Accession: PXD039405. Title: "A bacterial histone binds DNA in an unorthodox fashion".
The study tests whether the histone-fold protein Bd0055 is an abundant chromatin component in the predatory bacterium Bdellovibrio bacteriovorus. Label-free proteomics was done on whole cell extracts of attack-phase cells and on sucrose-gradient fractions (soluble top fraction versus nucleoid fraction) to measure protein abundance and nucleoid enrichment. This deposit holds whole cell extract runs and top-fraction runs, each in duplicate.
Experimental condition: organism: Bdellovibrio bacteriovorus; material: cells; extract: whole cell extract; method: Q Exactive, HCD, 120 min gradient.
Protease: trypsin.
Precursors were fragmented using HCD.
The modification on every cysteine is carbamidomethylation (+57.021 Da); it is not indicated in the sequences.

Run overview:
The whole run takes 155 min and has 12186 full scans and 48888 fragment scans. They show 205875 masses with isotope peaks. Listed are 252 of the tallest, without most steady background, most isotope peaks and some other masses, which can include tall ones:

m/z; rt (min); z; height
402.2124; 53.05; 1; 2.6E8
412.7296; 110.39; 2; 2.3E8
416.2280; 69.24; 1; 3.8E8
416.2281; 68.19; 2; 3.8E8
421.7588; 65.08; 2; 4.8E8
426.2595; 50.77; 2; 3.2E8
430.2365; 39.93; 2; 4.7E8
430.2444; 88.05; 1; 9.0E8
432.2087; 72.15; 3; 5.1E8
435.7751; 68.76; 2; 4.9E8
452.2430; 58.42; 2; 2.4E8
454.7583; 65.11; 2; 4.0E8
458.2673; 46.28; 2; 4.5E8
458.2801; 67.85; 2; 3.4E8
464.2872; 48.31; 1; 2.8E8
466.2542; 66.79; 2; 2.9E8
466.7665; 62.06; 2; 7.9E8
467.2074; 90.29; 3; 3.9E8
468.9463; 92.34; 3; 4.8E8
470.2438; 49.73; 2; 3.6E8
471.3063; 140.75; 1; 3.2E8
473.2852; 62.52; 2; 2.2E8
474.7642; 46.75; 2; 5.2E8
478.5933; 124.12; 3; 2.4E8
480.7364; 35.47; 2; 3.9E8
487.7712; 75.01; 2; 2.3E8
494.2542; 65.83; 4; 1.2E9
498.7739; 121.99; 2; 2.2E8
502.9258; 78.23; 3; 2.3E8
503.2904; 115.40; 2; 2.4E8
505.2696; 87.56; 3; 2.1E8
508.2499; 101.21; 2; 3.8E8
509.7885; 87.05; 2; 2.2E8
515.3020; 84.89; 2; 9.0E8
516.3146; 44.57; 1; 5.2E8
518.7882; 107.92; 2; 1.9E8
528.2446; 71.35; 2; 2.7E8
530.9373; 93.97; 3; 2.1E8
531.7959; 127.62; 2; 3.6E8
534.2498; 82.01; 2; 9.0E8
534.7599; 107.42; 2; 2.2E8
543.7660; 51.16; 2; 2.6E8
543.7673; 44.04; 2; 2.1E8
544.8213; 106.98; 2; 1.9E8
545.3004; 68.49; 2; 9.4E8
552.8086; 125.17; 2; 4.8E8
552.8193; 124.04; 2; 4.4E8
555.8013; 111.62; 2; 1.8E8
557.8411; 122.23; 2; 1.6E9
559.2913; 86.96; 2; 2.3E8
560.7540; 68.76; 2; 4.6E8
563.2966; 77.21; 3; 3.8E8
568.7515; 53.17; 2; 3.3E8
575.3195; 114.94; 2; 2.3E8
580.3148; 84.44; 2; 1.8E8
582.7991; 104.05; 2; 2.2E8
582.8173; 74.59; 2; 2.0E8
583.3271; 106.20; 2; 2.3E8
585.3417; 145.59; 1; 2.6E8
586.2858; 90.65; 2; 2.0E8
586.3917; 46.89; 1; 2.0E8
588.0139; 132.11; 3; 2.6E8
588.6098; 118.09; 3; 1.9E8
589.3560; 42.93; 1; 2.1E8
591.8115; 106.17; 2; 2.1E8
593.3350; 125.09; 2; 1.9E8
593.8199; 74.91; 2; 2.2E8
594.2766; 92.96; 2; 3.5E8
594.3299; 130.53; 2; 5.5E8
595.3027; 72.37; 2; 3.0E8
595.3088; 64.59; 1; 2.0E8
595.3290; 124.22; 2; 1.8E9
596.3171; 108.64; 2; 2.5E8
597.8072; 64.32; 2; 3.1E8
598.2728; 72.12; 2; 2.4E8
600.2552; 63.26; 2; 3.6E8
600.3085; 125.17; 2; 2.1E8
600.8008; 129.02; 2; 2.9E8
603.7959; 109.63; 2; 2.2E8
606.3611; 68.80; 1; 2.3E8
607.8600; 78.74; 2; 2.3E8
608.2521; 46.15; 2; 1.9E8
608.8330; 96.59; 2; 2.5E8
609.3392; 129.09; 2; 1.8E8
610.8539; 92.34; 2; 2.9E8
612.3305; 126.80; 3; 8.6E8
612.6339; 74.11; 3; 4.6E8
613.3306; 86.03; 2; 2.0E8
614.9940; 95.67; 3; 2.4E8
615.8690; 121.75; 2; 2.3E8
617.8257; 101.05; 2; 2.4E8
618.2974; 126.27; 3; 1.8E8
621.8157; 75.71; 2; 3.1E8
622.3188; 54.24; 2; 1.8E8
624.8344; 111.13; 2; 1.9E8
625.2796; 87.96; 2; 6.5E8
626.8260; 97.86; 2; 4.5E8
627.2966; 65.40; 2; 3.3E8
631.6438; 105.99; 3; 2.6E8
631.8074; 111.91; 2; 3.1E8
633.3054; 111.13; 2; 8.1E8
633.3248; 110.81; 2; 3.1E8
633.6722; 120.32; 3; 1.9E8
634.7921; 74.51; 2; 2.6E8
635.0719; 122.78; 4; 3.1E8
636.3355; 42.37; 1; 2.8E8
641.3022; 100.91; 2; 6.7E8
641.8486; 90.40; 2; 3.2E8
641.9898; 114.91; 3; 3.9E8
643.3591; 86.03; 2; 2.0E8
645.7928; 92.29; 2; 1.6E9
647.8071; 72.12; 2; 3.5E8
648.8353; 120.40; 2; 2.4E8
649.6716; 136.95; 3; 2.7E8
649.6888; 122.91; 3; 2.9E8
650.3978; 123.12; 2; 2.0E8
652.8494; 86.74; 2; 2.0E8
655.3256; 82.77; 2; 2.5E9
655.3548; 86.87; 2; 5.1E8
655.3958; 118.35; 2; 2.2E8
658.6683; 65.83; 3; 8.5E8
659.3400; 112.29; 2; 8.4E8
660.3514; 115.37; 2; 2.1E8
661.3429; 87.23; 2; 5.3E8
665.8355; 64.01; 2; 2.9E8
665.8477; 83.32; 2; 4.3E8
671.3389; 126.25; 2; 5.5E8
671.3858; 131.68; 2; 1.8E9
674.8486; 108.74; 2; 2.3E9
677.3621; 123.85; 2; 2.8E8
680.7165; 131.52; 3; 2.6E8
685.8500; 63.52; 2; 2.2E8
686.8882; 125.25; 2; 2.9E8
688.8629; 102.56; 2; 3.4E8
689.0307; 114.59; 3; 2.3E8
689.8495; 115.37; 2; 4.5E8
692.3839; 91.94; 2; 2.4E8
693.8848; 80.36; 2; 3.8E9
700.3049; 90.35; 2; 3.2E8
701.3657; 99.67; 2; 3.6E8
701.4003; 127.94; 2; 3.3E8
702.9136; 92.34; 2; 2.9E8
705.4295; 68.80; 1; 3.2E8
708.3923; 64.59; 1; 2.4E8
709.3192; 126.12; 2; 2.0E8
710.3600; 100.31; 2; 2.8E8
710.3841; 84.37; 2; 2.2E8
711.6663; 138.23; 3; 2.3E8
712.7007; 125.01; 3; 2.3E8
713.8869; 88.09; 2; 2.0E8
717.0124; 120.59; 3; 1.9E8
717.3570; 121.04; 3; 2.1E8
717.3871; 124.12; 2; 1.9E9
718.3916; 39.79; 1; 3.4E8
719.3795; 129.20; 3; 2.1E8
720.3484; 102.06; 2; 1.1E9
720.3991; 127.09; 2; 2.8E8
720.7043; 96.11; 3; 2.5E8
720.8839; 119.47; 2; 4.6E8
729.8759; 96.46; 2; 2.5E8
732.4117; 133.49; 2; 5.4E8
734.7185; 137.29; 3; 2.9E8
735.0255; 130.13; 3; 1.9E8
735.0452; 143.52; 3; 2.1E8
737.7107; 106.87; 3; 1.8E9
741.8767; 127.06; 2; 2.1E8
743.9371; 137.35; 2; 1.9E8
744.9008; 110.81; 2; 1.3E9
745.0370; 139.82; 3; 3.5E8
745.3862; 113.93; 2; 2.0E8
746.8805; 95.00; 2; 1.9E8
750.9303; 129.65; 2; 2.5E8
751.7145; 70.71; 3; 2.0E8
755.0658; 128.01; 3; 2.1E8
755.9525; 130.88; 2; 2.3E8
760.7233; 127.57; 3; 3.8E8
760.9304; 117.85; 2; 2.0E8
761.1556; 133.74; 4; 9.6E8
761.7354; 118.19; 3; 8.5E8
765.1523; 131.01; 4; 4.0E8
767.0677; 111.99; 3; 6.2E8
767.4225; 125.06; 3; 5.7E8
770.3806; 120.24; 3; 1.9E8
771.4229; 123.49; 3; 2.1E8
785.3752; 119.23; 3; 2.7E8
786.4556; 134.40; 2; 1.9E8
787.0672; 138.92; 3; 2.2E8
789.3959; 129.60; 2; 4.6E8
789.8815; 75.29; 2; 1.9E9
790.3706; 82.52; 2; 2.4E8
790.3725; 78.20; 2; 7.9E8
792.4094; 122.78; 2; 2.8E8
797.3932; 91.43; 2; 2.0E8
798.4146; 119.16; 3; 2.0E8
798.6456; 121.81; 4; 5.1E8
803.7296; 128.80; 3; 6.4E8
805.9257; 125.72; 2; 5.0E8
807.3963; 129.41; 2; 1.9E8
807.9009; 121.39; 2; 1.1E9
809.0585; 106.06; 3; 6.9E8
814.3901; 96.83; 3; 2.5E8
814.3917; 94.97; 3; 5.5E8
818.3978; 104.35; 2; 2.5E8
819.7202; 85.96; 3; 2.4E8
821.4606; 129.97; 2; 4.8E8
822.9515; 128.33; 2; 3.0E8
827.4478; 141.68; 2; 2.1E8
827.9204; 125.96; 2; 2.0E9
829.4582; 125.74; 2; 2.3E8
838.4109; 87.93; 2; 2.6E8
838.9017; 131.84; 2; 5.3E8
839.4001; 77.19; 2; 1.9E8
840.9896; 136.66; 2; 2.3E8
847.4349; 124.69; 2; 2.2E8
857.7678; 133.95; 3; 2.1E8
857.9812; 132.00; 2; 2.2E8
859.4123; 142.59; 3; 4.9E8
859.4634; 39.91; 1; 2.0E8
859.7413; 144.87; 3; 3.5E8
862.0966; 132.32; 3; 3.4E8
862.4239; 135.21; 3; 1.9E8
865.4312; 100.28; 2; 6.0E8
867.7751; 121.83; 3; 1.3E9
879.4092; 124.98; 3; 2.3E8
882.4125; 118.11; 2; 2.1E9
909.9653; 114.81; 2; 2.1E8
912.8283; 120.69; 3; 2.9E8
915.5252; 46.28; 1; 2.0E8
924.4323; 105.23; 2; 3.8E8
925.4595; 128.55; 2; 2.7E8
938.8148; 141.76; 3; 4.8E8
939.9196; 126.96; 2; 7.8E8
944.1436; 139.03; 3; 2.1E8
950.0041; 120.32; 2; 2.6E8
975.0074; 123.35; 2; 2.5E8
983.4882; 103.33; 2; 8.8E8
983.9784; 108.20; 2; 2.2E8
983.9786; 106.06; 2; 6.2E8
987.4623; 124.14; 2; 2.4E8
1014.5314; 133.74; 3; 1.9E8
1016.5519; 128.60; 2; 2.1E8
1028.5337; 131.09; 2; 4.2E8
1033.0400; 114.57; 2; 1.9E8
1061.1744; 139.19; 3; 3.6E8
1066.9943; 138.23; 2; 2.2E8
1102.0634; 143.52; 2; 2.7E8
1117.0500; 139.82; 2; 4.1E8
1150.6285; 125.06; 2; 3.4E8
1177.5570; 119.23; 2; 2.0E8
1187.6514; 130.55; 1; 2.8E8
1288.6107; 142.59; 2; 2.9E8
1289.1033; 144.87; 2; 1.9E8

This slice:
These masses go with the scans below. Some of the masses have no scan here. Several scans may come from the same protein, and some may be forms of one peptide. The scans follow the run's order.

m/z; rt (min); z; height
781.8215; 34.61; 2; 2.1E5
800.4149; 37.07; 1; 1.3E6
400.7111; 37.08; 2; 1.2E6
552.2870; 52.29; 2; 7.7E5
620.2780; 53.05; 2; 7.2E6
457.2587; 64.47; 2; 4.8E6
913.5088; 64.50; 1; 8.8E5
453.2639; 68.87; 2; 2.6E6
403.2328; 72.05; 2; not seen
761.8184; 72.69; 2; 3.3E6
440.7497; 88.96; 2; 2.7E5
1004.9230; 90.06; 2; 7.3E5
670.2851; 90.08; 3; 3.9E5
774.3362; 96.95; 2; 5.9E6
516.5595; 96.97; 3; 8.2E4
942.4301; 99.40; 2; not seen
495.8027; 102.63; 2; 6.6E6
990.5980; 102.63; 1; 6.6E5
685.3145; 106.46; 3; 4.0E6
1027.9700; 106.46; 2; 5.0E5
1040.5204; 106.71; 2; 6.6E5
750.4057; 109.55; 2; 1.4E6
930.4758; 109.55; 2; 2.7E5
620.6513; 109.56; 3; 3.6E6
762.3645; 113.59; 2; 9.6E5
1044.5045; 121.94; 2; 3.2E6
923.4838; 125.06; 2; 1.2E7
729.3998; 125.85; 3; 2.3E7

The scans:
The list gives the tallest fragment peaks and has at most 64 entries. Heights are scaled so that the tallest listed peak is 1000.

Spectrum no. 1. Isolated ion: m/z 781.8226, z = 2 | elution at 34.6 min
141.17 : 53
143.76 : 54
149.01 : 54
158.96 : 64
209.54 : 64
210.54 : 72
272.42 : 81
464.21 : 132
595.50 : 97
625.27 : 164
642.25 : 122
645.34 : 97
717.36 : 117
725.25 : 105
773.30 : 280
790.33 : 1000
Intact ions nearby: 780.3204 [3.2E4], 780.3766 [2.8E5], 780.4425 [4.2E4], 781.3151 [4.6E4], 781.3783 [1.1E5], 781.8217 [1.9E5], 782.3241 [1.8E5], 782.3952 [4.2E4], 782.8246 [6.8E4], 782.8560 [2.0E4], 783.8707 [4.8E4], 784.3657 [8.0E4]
What each peak is:
ion	m/z
y4+	464.21
y7+	790.33
b6+	773.30
b11-H2O++	642.25
Peptide: VYEDEHPNDDSSR (confidence 0.60) / something unlisted (confidence 0.40)
Source protein: LPS-assembly protein LptD (lptD, Q8XA13, Escherichia coli), if the peptide is right

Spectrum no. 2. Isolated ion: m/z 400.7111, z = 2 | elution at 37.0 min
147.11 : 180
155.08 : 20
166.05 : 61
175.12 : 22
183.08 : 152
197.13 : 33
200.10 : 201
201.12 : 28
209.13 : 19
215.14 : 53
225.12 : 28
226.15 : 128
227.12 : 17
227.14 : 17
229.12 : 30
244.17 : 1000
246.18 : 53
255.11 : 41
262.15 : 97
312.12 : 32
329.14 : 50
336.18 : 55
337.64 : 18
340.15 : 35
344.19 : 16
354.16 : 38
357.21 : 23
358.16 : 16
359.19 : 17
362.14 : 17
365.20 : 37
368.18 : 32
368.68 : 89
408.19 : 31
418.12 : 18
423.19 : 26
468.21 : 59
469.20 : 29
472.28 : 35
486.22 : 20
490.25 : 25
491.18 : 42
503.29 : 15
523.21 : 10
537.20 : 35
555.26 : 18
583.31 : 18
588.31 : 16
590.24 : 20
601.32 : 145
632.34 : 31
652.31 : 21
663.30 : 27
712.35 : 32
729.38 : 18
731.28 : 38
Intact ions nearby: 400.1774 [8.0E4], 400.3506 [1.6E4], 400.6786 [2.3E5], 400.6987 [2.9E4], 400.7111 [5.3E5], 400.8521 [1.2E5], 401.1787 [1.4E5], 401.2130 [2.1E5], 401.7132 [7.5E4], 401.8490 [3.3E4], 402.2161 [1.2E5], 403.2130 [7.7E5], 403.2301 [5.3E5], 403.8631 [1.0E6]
What each peak is:
ion	m/z
y1+	147.11
y2+	244.17
y3+	359.19
y4+	472.28
y5+	601.32
y6+	729.38
y6++	365.20
b2+	200.10
b3+	329.14
y2-H2O+	226.15
y2-NH3+	227.14
y5-H2O+	583.31
y6-NH3+	712.35
b2-NH3+	183.08
b3-NH3+	312.12
int. LD-CO	201.12
int. LD	229.12
int. ELD-H2O	340.15
int. ELD	358.16
int. QELD	486.22
Peptide: AQELDPK (confidence 0.99)
Source protein: Uncharacterized protein (pilF, Q6MGU2)

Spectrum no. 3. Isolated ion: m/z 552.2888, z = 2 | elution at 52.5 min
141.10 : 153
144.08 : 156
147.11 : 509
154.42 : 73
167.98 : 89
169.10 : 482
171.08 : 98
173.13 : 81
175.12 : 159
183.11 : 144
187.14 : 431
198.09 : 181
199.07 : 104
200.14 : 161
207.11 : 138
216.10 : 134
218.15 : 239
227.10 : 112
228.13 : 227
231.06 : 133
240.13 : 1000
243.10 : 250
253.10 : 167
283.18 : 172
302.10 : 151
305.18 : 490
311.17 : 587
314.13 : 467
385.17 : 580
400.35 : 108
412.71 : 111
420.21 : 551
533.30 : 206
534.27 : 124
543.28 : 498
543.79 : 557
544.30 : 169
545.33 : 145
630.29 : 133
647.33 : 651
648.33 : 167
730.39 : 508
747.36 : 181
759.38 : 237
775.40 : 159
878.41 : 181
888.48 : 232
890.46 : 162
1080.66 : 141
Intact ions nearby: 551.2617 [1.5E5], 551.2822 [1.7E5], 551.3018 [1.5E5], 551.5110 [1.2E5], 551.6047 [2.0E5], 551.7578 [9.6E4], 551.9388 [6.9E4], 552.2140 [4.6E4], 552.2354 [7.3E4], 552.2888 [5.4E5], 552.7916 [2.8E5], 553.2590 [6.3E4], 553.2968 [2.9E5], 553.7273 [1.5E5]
What each peak is:
ion	m/z
y1+	147.11
y2+	218.15
y3+	305.18
y4+	420.21
y5+	533.30
y6+	647.33
y7+	775.40
y8+	888.48
b2+	216.10
y2-H2O+	200.14
b2-H2O+	198.09
b2-NH3+	199.07
b3-H2O+	311.17
parent-H2O++	543.28
parent-H2O++ 13C	543.79
Peptide: QSLQNLDSAK (confidence 0.99)
Source protein: Transcriptional regulator, LysR family (Bd0897, Q6MPF8)

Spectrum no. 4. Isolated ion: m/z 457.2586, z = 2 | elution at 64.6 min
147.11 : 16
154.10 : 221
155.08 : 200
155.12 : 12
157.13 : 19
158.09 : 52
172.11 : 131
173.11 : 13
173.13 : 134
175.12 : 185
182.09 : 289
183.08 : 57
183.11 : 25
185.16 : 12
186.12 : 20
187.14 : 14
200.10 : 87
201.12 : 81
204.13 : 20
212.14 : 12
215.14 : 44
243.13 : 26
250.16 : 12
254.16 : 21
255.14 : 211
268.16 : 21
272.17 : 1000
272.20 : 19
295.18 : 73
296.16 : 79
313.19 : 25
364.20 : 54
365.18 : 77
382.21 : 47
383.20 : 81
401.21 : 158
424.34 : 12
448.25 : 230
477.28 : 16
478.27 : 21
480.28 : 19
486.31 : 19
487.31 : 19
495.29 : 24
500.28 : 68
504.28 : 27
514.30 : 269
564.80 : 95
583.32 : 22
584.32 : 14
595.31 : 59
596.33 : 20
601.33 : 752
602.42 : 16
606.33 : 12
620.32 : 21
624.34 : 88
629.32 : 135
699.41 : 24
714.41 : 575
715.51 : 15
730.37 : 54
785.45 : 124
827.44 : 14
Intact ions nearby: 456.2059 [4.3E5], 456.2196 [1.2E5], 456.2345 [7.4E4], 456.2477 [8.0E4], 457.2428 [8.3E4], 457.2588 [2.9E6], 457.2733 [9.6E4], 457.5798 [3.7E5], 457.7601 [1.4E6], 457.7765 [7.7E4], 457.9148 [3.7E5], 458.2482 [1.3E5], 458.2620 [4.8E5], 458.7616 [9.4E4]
What each peak is:
ion	m/z
y1+	175.12
y2+	272.17
y3+	401.21
y4+	514.30
y5+	601.33
y6+	714.41
y7+	785.45
b2+	200.10
b3+	313.19
y1-NH3+	158.09
y2-H2O+	254.16
y2-NH3+	255.14
y5-H2O+	583.32
b2-H2O+	182.09
b2-NH3+	183.08
b3-H2O+	295.18
b3-NH3+	296.16
b4-H2O+	382.21
b5-H2O+	495.29
b6-H2O+	624.34
a2+	172.11
parent-H2O++	448.25
int. LS-CO	173.13
int. LS-H2O	183.11
int. LS	201.12
int. LE-CO	215.14
int. LE	243.13
Peptide: QALSLEPR (confidence 0.99)
Source protein: Uncharacterized protein (pilF, Q6MGU2)

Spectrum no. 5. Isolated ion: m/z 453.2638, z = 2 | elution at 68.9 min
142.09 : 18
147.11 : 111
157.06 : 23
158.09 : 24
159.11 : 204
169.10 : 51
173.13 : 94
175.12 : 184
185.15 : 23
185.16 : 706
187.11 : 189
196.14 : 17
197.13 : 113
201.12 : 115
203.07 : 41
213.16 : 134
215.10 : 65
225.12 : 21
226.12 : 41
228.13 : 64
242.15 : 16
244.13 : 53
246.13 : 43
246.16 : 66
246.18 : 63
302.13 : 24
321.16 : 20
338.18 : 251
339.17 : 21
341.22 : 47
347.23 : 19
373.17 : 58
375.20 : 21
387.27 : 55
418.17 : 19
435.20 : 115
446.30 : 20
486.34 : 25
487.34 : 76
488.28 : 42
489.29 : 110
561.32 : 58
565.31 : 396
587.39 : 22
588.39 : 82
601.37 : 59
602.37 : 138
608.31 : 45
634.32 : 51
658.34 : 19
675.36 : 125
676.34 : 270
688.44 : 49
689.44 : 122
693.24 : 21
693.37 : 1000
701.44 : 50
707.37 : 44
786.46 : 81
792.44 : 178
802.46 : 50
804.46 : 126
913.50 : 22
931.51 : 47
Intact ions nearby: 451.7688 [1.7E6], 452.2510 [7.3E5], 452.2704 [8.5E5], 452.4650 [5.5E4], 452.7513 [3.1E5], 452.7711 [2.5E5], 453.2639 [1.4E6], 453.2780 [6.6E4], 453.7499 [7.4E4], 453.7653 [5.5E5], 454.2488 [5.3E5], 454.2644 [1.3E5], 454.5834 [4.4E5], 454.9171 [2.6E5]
What each peak is:
ion	m/z
y1+	175.12
y2+	338.18
y4+	565.31
y5+	693.37
y6+	792.44
b2+	213.16
b3+	341.22
y1-NH3+	158.09
y2-NH3+	321.16
y3-NH3+	435.20
y5-NH3+	676.34
a2+	185.16
int. VQ	228.13
int. QL	242.15
Peptide: LVQLNYR (confidence 0.99)
Source protein: LPS-assembly protein LptD (lptD, Q8XA13, Escherichia coli)
Probably mixed in: VDTTVLVR (2+), giving b2+ 215.10, y3+ 387.27, y4+ 486.34, y5+ 587.39, y6+ 688.44

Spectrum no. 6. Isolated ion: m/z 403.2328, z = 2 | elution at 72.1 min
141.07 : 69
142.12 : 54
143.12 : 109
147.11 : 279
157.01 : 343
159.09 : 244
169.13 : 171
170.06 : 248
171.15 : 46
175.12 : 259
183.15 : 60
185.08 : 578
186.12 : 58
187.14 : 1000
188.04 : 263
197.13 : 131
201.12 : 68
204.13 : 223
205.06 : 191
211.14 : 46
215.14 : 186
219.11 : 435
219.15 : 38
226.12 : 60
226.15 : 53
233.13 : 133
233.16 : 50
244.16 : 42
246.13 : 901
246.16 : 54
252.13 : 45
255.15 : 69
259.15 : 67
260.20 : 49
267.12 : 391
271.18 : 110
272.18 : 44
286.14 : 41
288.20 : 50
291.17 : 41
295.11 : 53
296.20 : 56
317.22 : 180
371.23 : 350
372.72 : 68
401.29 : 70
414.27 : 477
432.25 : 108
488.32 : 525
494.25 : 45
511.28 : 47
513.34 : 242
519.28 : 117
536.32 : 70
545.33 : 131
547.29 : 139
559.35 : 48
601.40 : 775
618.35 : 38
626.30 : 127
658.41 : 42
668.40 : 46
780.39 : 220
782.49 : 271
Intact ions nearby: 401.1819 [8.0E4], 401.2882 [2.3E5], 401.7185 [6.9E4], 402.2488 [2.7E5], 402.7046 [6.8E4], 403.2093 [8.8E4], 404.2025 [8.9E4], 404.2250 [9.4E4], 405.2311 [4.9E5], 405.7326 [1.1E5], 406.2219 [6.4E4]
What each peak is:
ion	m/z
y1+	175.12
y2+	288.20
y3+	401.29
y4+	488.32
y5+	601.40
b2+	205.06
y2-NH3+	271.18
b2-CH4SO+	141.07
parent-CH4SO++	371.23
Peptide: GM(+15.99)LSLIR (confidence 0.99)
Source protein: Uncharacterized protein (pilF, Q6MGU2)

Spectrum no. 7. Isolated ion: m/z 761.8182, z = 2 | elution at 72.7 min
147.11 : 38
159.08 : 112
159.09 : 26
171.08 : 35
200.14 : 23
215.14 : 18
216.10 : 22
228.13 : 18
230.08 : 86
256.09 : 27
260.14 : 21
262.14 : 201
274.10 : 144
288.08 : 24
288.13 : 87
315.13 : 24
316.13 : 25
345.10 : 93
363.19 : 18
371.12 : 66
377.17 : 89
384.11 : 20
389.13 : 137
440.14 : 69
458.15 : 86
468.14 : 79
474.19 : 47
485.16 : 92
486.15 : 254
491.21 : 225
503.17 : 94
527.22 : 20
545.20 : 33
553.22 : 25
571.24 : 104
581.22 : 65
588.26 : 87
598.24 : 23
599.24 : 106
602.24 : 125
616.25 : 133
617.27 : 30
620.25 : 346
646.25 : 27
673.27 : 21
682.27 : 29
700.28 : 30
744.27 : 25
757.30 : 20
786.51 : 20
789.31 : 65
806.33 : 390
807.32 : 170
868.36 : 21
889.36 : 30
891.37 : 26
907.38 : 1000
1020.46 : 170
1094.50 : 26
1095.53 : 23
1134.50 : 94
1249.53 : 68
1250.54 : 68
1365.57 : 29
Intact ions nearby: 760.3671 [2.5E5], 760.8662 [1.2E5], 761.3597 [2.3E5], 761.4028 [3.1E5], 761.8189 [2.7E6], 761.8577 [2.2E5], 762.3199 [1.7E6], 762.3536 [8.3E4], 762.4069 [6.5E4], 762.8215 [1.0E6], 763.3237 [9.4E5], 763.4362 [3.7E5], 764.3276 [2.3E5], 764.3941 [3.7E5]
What each peak is:
ion	m/z
y1+	147.11
y2+	262.14
y3+	377.17
y4+	491.21
y5+	620.25
y6+	806.33
y7+	907.38
y8+	1020.46
y9+	1134.50
y10+	1249.53
b2+	159.08
b3+	274.10
b4+	389.13
b5+	503.17
b6+	616.25
y5-H2O+	602.24
y6-NH3+	789.31
y7-H2O+	889.36
b3-H2O+	256.09
b4-H2O+	371.12
b5-H2O+	485.16
b5-NH3+	486.15
b6-H2O+	598.24
b6-NH3+	599.24
b7-NH3+	700.28
a6+	588.26
int. NI-CO	200.14
int. IT	215.14
int. NI	228.13
int. DN	230.08
int. TW-CO	260.14
int. GDD	288.08
int. TW	288.13
int. WE	316.13
int. DDN	345.10
int. WEND	545.20
Imm-W	159.09
y10+ 13C	1250.54
Peptide: TGDDNITWENDDK (confidence 0.99)
Source protein: LPS-assembly protein LptD (lptD, Q8XA13, Escherichia coli)

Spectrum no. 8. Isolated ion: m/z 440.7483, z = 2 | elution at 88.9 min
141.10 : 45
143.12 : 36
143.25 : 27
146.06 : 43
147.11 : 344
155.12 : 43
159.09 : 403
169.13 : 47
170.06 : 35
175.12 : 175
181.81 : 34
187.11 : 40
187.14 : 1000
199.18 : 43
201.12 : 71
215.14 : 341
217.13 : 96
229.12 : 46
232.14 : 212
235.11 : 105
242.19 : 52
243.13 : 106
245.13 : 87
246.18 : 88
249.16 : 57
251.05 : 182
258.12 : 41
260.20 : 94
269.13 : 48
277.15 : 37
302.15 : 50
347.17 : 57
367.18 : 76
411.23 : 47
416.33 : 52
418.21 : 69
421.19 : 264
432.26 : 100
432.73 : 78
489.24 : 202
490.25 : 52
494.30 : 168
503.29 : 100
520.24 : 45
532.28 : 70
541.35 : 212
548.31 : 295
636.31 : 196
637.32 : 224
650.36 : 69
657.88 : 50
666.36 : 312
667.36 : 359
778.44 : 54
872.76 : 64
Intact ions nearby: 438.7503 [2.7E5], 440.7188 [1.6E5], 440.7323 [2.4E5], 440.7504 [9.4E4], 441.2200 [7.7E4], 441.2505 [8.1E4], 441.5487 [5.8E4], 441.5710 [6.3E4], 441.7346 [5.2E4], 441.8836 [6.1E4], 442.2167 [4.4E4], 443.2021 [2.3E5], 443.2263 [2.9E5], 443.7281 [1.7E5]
What each peak is:
ion	m/z
y1+	147.11
y2+	246.18
y3+	432.26
y4+	503.29
y5+	666.36
b2+	215.14
a2+	187.14
int. YAW	421.19
Imm-W	159.09
Peptide: TLYAWVK (confidence 0.75) / something unlisted (confidence 0.25)
Source protein: Cell wall surface anchor family protein (Bd1449, Q6MN16), if the peptide is right

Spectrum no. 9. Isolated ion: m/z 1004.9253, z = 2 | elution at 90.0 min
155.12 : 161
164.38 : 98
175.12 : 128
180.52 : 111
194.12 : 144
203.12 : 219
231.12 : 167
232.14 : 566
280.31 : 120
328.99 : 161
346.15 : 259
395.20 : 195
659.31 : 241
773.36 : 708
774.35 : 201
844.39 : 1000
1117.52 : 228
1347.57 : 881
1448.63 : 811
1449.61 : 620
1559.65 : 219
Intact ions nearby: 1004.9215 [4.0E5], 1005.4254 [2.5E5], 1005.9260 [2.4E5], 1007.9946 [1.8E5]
What each peak is:
ion	m/z
y1+	175.12
y2+	232.14
y3+	395.20
y5+	659.31
y6+	773.36
y7+	844.39
y9+	1117.52
y11+	1347.57
y12+	1448.63
b2+	231.12
b3+	346.15
y13-NH3+	1559.65
a2+	203.12
Peptide: VMDSQTDDCIANTYYGR (confidence 0.99)
Source protein: Uncharacterized protein (pilF, Q6MGU2)

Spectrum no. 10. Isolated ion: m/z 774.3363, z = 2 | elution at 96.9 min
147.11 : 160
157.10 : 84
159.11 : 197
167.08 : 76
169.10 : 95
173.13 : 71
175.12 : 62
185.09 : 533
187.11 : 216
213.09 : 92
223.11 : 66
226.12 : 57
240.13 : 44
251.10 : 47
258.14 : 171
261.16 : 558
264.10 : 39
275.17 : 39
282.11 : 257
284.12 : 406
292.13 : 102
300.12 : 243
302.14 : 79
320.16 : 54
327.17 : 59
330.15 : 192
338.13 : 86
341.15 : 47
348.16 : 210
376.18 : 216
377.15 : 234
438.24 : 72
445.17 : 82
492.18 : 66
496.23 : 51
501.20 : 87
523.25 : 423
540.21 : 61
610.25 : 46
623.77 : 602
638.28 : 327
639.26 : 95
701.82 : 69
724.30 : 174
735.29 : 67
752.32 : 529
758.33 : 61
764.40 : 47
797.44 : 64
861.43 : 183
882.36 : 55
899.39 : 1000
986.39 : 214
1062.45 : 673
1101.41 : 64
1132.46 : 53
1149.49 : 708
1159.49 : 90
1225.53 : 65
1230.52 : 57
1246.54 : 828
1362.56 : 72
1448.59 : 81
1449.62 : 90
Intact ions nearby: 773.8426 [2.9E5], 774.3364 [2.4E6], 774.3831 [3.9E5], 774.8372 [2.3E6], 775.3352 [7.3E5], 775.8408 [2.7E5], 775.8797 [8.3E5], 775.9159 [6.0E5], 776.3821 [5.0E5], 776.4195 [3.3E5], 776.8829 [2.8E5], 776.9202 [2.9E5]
What each peak is:
ion	m/z
y1+	147.11
y2+	261.16
y3+	376.18
y4+	523.25
y5+	638.28
y6+	752.32
y7+	899.39
y8+	1062.45
y9+	1149.49
y10+	1246.54
y10++	623.77
y12+	1448.59
b2+	187.11
b3+	302.14
y6-NH3+	735.29
y7-NH3+	882.36
y9-NH3+	1132.46
b2-H2O+	169.10
b3-H2O+	284.12
a2+	159.11
int. PS-CO	157.10
int. PS-H2O	167.08
int. PS	185.09
int. DP	213.09
int. SY-CO	223.11
int. SY	251.10
int. SDP-H2O	282.11
int. SDP	300.12
int. PSY-H2O	330.15
int. PSY	348.16
int. FND	377.15
int. NDFD	492.18
int. YFND	540.21
int. PSYFND	724.30
Peptide: VSDPSYFNDFDNK (confidence 0.99)
Source protein: LPS-assembly protein LptD (lptD, Q8XA13, Escherichia coli)

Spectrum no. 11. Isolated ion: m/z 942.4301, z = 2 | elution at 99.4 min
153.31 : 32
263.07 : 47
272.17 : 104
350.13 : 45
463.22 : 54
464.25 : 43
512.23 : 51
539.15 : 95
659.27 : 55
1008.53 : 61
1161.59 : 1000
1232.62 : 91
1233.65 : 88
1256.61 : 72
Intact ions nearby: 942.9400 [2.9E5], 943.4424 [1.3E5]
What each peak is:
ion	m/z
y2+	272.17
y10+	1161.59
y11+	1232.62
b2+	263.07
b4+	539.15
Peptide: DM(+15.99)EM(+15.99)LAPGYTQTLEPR (confidence 0.90)
Source protein: LPS-assembly protein LptD (lptD, Q8XA13, Escherichia coli)

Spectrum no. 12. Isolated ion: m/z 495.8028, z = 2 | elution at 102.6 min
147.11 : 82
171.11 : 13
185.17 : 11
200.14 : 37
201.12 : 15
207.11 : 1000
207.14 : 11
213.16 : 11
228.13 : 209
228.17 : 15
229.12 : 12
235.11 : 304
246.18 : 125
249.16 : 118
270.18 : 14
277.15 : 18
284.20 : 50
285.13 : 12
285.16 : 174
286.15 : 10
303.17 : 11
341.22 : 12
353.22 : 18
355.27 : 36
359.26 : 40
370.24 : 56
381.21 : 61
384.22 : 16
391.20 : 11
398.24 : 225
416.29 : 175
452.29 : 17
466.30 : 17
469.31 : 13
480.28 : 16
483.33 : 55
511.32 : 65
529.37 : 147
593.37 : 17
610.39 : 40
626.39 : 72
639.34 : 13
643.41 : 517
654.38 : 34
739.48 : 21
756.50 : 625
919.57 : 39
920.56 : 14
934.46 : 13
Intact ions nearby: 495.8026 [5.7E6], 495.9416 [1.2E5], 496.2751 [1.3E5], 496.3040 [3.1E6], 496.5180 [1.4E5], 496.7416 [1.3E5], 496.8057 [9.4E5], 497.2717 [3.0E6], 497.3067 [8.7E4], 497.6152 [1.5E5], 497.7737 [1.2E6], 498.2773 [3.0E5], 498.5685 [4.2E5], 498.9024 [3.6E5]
What each peak is:
ion	m/z
y1+	147.11
y2+	246.18
y3+	359.26
y4+	416.29
y5+	529.37
y6+	643.41
y7+	756.50
b2+	235.11
y2-H2O+	228.17
y6-NH3+	626.39
y7-NH3+	739.48
a2+	207.11
int. LG	171.11
int. LV-CO	185.17
int. IN-CO	200.14
int. LV	213.16
int. IN	228.13
int. YI-CO	249.16
int. GLV	270.18
int. YI	277.15
int. LGL	284.20
int. NLG	285.16
int. INL	341.22
int. YIN	391.20
int. INLG	398.24
Peptide: AYINLGLVK (confidence 0.99)
Source protein: Uncharacterized protein (pilF, Q6MGU2)

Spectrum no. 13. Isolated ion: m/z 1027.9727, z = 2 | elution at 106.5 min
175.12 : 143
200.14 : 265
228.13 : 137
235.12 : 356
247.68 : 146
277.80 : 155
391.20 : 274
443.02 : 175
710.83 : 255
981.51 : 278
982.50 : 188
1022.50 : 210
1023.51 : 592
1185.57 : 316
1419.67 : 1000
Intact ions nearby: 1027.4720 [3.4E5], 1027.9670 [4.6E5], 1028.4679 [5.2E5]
What each peak is:
ion	m/z
y1+	175.12
y8+	1022.50
y9+	1185.57
y11+	1419.67
b2+	228.13
b3+	391.20
a2+	200.14
int. PH	235.12
y8+ 13C	1023.51
Peptide: NLYDEPHYYSALSYYR selected as M+1 (confidence 0.90)
Source protein: Uncharacterized protein (pilF, Q6MGU2)

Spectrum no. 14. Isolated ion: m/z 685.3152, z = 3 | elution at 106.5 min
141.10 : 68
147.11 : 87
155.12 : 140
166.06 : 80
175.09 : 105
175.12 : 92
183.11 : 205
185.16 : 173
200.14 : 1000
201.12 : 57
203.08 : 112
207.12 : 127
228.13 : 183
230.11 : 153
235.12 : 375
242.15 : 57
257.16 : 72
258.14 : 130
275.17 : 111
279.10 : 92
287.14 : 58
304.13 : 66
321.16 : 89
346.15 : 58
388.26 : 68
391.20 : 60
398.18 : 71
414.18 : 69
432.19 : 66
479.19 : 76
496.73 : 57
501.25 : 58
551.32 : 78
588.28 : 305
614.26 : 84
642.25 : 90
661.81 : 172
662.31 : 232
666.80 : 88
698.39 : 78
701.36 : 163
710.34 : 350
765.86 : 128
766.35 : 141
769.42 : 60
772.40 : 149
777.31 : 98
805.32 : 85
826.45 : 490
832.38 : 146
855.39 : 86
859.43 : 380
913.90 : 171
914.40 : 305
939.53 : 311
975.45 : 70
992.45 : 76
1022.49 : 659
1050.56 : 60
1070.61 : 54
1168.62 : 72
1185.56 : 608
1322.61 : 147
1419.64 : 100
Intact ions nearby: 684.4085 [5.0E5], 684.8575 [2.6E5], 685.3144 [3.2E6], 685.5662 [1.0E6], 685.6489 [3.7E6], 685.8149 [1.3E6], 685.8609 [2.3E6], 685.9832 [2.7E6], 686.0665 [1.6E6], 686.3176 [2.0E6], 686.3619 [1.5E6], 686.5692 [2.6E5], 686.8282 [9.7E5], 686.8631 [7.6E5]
What each peak is:
ion	m/z
y1+	175.12
y3+	501.25
y4+	588.28
y5+	701.36
y6+	772.40
y7+	859.43
y8+	1022.49
y9+	1185.56
y10+	1322.61
y10++	661.81
y11++	710.34
y13++	832.38
y14++	913.90
b2+	228.13
b3+	391.20
y2-NH3+	321.16
y12-H2O++	765.86
y12-NH3++	766.35
a2+	200.14
int. LS-H2O	183.11
int. LS	201.12
int. PH-CO	207.12
int. PH	235.12
int. YD	279.10
int. PHY	398.18
int. DEPH	479.19
y10++ 13C	662.31
y14++ 13C	914.40
Peptide: NLYDEPHYYSALSYYR (confidence 0.99)
Source protein: Uncharacterized protein (pilF, Q6MGU2)
Probably mixed in: MATQIGAFYLQK (2+), giving y1+ 147.11, b2+ 203.08, y2+ 275.17, b3+ 304.13, y3+ 388.26, b4+ 432.19, y4+ 551.32, y6+ 769.42, y7+ 826.45, y8+ 939.53

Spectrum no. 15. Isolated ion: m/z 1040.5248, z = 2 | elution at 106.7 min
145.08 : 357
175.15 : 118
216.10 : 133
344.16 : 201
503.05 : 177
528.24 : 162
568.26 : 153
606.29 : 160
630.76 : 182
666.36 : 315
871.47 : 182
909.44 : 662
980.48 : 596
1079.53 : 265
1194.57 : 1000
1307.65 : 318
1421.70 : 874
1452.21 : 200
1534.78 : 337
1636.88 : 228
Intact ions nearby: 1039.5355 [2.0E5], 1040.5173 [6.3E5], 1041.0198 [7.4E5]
What each peak is:
ion	m/z
y5+	666.36
y8+	909.44
y9+	980.48
y11+	1194.57
y12+	1307.65
y13+	1421.70
y14+	1534.78
b2+	216.10
b3+	344.16
b5-H2O+	528.24
Peptide: TNQTTLNIDVAGADVQTYR (confidence 0.90)
Source protein: Cell wall surface anchor family protein (Bd1449, Q6MN16)

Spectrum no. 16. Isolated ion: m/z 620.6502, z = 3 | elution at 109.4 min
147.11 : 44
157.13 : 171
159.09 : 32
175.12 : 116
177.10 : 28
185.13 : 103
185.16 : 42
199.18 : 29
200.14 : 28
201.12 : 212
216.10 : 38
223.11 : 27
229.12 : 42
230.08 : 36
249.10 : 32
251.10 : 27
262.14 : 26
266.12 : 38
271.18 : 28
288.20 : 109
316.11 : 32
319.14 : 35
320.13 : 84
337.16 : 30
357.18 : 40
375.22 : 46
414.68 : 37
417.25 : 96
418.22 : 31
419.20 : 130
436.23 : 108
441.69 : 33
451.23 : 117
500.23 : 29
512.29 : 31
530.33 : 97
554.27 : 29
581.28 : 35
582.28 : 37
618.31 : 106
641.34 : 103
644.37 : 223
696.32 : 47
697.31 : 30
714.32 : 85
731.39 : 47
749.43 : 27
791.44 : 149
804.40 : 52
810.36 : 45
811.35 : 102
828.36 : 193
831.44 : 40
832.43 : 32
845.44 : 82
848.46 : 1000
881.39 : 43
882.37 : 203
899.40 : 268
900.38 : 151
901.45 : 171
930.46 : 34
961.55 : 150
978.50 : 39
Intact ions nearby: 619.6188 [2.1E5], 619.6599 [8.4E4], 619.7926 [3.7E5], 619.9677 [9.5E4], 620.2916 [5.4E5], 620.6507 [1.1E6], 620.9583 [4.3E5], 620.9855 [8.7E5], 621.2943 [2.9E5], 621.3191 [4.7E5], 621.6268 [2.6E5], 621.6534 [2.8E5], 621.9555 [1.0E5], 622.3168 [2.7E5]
What each peak is:
ion	m/z
y1+	175.12
y2+	288.20
y3+	417.25
y4+	530.33
y5+	644.37
y6+	791.44
y7+	848.46
y8+	961.55
b2+	266.12
b3+	337.16
b4+	436.23
b6+	714.32
b7+	828.36
b7++	414.68
b8+	899.40
y2-NH3+	271.18
y7-NH3+	831.44
b2-NH3+	249.10
b3-NH3+	320.13
b4-H2O+	418.22
b4-NH3+	419.20
b5-H2O+	581.28
b5-NH3+	582.28
b6-H2O+	696.32
b7-H2O+	810.36
b8-H2O+	881.39
b8-NH3+	882.37
b8-NH3++	441.69
int. AI-CO	157.13
int. AI	185.13
int. DN	230.08
int. GFN	319.14
int. NIE	357.18
Peptide: QHAVYDNAIGFNIELR (confidence 0.99)
Source protein: LPS-assembly protein LptD (lptD, Q8XA13, Escherichia coli)

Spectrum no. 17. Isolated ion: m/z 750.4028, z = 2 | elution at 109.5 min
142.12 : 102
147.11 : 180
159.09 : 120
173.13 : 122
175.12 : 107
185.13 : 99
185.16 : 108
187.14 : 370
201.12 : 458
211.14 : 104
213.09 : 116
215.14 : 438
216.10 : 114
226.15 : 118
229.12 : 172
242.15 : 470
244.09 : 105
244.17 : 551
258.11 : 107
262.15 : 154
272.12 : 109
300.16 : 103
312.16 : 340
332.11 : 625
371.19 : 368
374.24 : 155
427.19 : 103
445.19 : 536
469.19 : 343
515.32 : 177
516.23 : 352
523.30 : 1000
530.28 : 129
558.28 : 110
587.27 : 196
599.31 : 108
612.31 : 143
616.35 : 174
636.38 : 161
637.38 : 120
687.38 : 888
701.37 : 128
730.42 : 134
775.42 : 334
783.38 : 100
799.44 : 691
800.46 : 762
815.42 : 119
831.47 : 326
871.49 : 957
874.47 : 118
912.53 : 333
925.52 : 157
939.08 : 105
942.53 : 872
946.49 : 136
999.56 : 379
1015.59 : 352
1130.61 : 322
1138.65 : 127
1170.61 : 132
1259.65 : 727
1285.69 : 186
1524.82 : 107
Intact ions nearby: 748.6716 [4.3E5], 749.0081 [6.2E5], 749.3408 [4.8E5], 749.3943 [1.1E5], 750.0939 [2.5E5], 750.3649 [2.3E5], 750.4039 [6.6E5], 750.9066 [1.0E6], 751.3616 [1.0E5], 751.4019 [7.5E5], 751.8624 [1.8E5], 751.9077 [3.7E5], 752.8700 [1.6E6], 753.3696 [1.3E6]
What each peak is:
ion	m/z
y1+	147.11
y3+	374.24
y5+	616.35
y6+	687.38
y7+	800.46
y8+	871.49
y9+	942.53
y12+	1285.69
b2+	215.14
b4+	445.19
b5+	558.28
y5-NH3+	599.31
y9-NH3+	925.52
b3-H2O+	312.16
b4-H2O+	427.19
a2+	187.14
int. DLA	300.16
int. TDD	332.11
int. DLAA	371.19
Peptide: ITDDLAALANQNLK (confidence 0.90)
Source protein: Cell wall surface anchor family protein (Bd1449, Q6MN16)

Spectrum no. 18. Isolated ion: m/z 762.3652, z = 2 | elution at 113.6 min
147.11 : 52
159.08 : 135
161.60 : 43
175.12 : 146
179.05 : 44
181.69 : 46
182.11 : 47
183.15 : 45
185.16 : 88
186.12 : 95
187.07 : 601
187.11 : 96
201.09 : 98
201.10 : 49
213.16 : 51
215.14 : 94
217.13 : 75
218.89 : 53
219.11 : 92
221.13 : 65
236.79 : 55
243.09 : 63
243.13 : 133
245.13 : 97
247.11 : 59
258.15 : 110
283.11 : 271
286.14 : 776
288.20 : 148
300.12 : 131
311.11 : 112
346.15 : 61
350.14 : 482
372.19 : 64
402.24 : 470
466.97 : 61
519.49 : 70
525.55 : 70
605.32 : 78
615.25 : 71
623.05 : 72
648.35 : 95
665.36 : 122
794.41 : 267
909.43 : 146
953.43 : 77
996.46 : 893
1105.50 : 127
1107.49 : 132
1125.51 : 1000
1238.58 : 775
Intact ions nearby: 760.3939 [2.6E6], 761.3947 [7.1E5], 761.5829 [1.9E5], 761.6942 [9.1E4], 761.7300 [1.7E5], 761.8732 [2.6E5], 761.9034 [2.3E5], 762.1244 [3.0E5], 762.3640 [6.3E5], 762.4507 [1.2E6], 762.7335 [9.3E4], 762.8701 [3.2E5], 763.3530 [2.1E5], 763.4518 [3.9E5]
What each peak is:
ion	m/z
y1+	175.12
y2+	288.20
y5+	665.36
y6+	794.41
y7+	909.43
y8+	996.46
y9+	1125.51
y10+	1238.58
b2+	187.07
b3+	286.14
b10+	1107.49
a2+	159.08
a3+	258.15
int. VI-CO	185.16
int. VI	213.16
int. IE-CO	215.14
int. IE	243.13
Peptide: DAVIESDETFELR (confidence 0.99)
Source protein: Cell wall surface anchor family protein (Bd1449, Q6MN16)

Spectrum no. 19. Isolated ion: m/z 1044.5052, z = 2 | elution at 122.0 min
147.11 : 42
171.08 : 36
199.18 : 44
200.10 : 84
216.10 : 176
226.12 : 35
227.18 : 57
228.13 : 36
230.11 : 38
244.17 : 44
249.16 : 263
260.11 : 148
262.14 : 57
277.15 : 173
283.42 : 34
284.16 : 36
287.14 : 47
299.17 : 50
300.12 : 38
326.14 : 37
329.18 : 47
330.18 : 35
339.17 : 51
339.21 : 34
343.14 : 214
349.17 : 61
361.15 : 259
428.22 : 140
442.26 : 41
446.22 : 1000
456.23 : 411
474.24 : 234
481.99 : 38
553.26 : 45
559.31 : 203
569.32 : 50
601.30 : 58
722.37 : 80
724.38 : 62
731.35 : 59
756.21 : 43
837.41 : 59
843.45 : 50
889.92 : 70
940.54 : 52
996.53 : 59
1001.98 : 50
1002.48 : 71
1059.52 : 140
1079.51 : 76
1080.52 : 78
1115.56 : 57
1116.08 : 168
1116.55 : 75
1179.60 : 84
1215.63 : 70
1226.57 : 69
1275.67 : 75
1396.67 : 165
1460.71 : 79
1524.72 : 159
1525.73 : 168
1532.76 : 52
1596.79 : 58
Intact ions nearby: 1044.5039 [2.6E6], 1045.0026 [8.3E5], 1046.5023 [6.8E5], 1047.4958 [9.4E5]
What each peak is:
ion	m/z
y1+	147.11
y2+	262.14
y3+	349.17
y4+	446.22
y5+	559.31
y6+	722.37
y7+	837.41
y9+	1079.51
y10+	1226.57
y12+	1396.67
y14+	1524.72
b2+	277.15
y4-H2O+	428.22
b4-H2O+	474.24
a2+	249.16
int. QA	200.10
int. SQ	216.10
int. SQA	287.14
int. GAGL	299.17
int. PSD	300.12
y9+ 13C	1080.52
y14+ 13C	1525.73
Peptide: YLSQAGAGLM(+15.99)ELDYLPSDK selected as M+1 (confidence 0.99)
Source protein: LPS-assembly protein LptD (lptD, Q8XA13, Escherichia coli)

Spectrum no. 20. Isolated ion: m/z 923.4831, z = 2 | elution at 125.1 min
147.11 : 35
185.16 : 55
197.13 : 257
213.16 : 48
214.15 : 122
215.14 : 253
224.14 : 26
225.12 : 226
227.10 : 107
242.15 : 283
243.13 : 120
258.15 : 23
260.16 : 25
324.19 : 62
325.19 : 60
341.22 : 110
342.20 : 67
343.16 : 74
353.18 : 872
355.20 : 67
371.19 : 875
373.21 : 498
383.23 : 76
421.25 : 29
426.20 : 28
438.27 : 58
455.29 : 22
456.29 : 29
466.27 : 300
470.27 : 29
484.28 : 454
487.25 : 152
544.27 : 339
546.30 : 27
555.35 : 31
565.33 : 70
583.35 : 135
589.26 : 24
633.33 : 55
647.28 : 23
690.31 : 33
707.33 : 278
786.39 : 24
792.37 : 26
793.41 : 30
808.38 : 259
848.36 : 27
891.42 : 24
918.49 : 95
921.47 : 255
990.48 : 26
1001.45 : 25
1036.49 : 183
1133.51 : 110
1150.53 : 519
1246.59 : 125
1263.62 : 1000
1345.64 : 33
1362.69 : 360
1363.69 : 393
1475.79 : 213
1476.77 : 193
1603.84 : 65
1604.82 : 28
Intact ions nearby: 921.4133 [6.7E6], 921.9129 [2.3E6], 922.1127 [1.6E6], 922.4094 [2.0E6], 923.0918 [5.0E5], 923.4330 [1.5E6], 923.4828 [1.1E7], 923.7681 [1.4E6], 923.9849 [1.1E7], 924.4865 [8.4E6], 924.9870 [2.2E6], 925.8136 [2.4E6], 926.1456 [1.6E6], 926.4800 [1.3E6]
What each peak is:
ion	m/z
y1+	147.11
y3+	373.21
y4+	487.25
y5+	544.27
y6+	707.33
y7+	808.38
y8+	921.47
y9+	1036.49
y10+	1150.53
y11+	1263.62
y12+	1362.69
y13+	1475.79
y14+	1603.84
b2+	243.13
b3+	371.19
b4+	484.28
b5+	583.35
y2-H2O+	258.15
y3-H2O+	355.20
y6-NH3+	690.31
y10-NH3+	1133.51
y11-NH3+	1246.59
y14-H2O++	793.41
b2-H2O+	225.12
b3-H2O+	353.18
b4-H2O+	466.27
b5-H2O+	565.33
a2+	215.14
a5+	555.35
int. LV-CO	185.16
int. LV	213.16
int. IQ-CO	214.15
int. PE	227.10
int. IQ	242.15
int. QLV	341.22
int. LND	343.16
y12+ 13C	1363.69
Peptide: EIQLVLNDLTYGNPEK (confidence 0.99)
Source protein: Uncharacterized protein (pilF, Q6MGU2)

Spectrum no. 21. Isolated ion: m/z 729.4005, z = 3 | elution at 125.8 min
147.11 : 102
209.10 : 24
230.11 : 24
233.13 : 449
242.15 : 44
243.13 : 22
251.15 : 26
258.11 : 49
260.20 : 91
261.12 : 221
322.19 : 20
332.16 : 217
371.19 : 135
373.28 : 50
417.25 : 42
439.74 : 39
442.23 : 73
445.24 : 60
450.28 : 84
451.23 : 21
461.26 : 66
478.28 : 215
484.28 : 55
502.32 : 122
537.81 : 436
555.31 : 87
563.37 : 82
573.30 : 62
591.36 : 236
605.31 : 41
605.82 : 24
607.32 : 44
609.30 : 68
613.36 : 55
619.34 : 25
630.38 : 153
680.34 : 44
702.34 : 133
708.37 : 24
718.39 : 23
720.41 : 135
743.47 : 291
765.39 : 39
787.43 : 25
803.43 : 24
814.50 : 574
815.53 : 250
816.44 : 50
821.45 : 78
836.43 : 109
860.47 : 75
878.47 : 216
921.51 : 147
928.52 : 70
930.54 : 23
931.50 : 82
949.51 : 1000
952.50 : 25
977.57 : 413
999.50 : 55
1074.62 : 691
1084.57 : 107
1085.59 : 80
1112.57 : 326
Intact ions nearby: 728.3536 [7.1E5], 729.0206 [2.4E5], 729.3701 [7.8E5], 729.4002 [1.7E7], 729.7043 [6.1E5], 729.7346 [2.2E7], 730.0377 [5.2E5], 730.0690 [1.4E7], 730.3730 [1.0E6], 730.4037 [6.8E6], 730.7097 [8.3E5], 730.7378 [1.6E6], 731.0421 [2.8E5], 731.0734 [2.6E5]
What each peak is:
ion	m/z
y1+	147.11
y2+	260.20
y3+	373.28
y4+	502.32
y5+	630.38
y6+	743.47
y7+	814.50
y8+	977.57
y9+	1074.62
y9++	537.81
y10++	619.34
b5+	478.28
b6+	591.36
b7+	720.41
b8+	821.45
b9+	878.47
b9++	439.74
b10+	949.51
b11+	1112.57
y5-NH3+	613.36
b10-H2O+	931.50
a5+	450.28
a6+	563.37
a10+	921.51
a11+	1084.57
int. AH	209.10
int. TGA	230.11
int. YP-CO	233.13
int. LQ	242.15
int. IE	243.13
int. HI	251.15
int. QE	258.11
int. YP	261.12
int. AHI	322.19
int. AYP	332.16
int. LQE	371.19
int. ALQE	442.23
int. PYAL	445.24
int. AHIE	451.23
int. LQEL	484.28
int. PYALQ	573.30
int. PYALQE	702.34
Peptide: LGVAHIETGAYPYALQELLK (confidence 0.99)
Source protein: Uncharacterized protein (pilF, Q6MGU2)

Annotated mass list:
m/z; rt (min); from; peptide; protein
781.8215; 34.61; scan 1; VYEDEHPNDDSSR (uncertain); lptD, if the peptide is right
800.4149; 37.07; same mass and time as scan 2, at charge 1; AQELDPK; pilF
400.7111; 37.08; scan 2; AQELDPK; pilF
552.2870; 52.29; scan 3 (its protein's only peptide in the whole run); QSLQNLDSAK; Transcriptional regulator, LysR family (Q6MPF8) (rests on one peptide)
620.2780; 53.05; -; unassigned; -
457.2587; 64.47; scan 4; QALSLEPR; pilF
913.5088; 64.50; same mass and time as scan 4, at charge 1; QALSLEPR; pilF
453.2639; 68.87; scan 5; LVQLNYR; lptD
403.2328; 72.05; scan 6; GM(+15.99)LSLIR; pilF
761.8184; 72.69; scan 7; TGDDNITWENDDK; lptD
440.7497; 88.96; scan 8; TLYAWVK (uncertain); Cell wall surface anchor family protein (Q6MN16), if the peptide is right
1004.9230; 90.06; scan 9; VMDSQTDDCIANTYYGR; pilF
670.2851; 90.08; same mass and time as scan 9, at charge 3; VMDSQTDDCIANTYYGR; pilF
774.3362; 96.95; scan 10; VSDPSYFNDFDNK; lptD
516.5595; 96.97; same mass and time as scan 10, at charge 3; VSDPSYFNDFDNK; lptD
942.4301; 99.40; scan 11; DM(+15.99)EM(+15.99)LAPGYTQTLEPR; lptD
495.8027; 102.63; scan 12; AYINLGLVK; pilF
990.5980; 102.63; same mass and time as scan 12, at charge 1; AYINLGLVK; pilF
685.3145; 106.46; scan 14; NLYDEPHYYSALSYYR; pilF
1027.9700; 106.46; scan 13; NLYDEPHYYSALSYYR selected as M+1; pilF
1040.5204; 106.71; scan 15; TNQTTLNIDVAGADVQTYR; Cell wall surface anchor family protein (Q6MN16)
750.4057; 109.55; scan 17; ITDDLAALANQNLK; Cell wall surface anchor family protein (Q6MN16)
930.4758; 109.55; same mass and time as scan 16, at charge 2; QHAVYDNAIGFNIELR; lptD
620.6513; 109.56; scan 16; QHAVYDNAIGFNIELR; lptD
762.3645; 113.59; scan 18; DAVIESDETFELR; Cell wall surface anchor family protein (Q6MN16)
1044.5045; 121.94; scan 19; YLSQAGAGLM(+15.99)ELDYLPSDK selected as M+1; lptD
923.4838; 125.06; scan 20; EIQLVLNDLTYGNPEK; pilF
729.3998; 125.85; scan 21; LGVAHIETGAYPYALQELLK; pilF

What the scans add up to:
- Scans 2, 4, 6, 9, 12, 13, 14, 20 and 21: 8 peptides of Uncharacterized protein (pilF, Q6MGU2). These scans cover residues 33-59, 86-93, 117-141, 157-173, 198-213 and 242-248 of its 251 residues.
- Scans 5, 7, 10, 11, 16 and 19: 6 peptides of LPS-assembly protein LptD (lptD, Q8XA13, Escherichia coli). These scans cover residues 278-296, 334-346, 496-511, 590-602, 651-657 and 744-759 of its 784 residues. Scan 1 may belong here too.
- Scans 15, 17 and 18: 3 peptides of Cell wall surface anchor family protein (Bd1449, Q6MN16). These scans cover residues 114-126, 319-332 and 919-937 of its 2576 residues. Scan 8 may belong here too.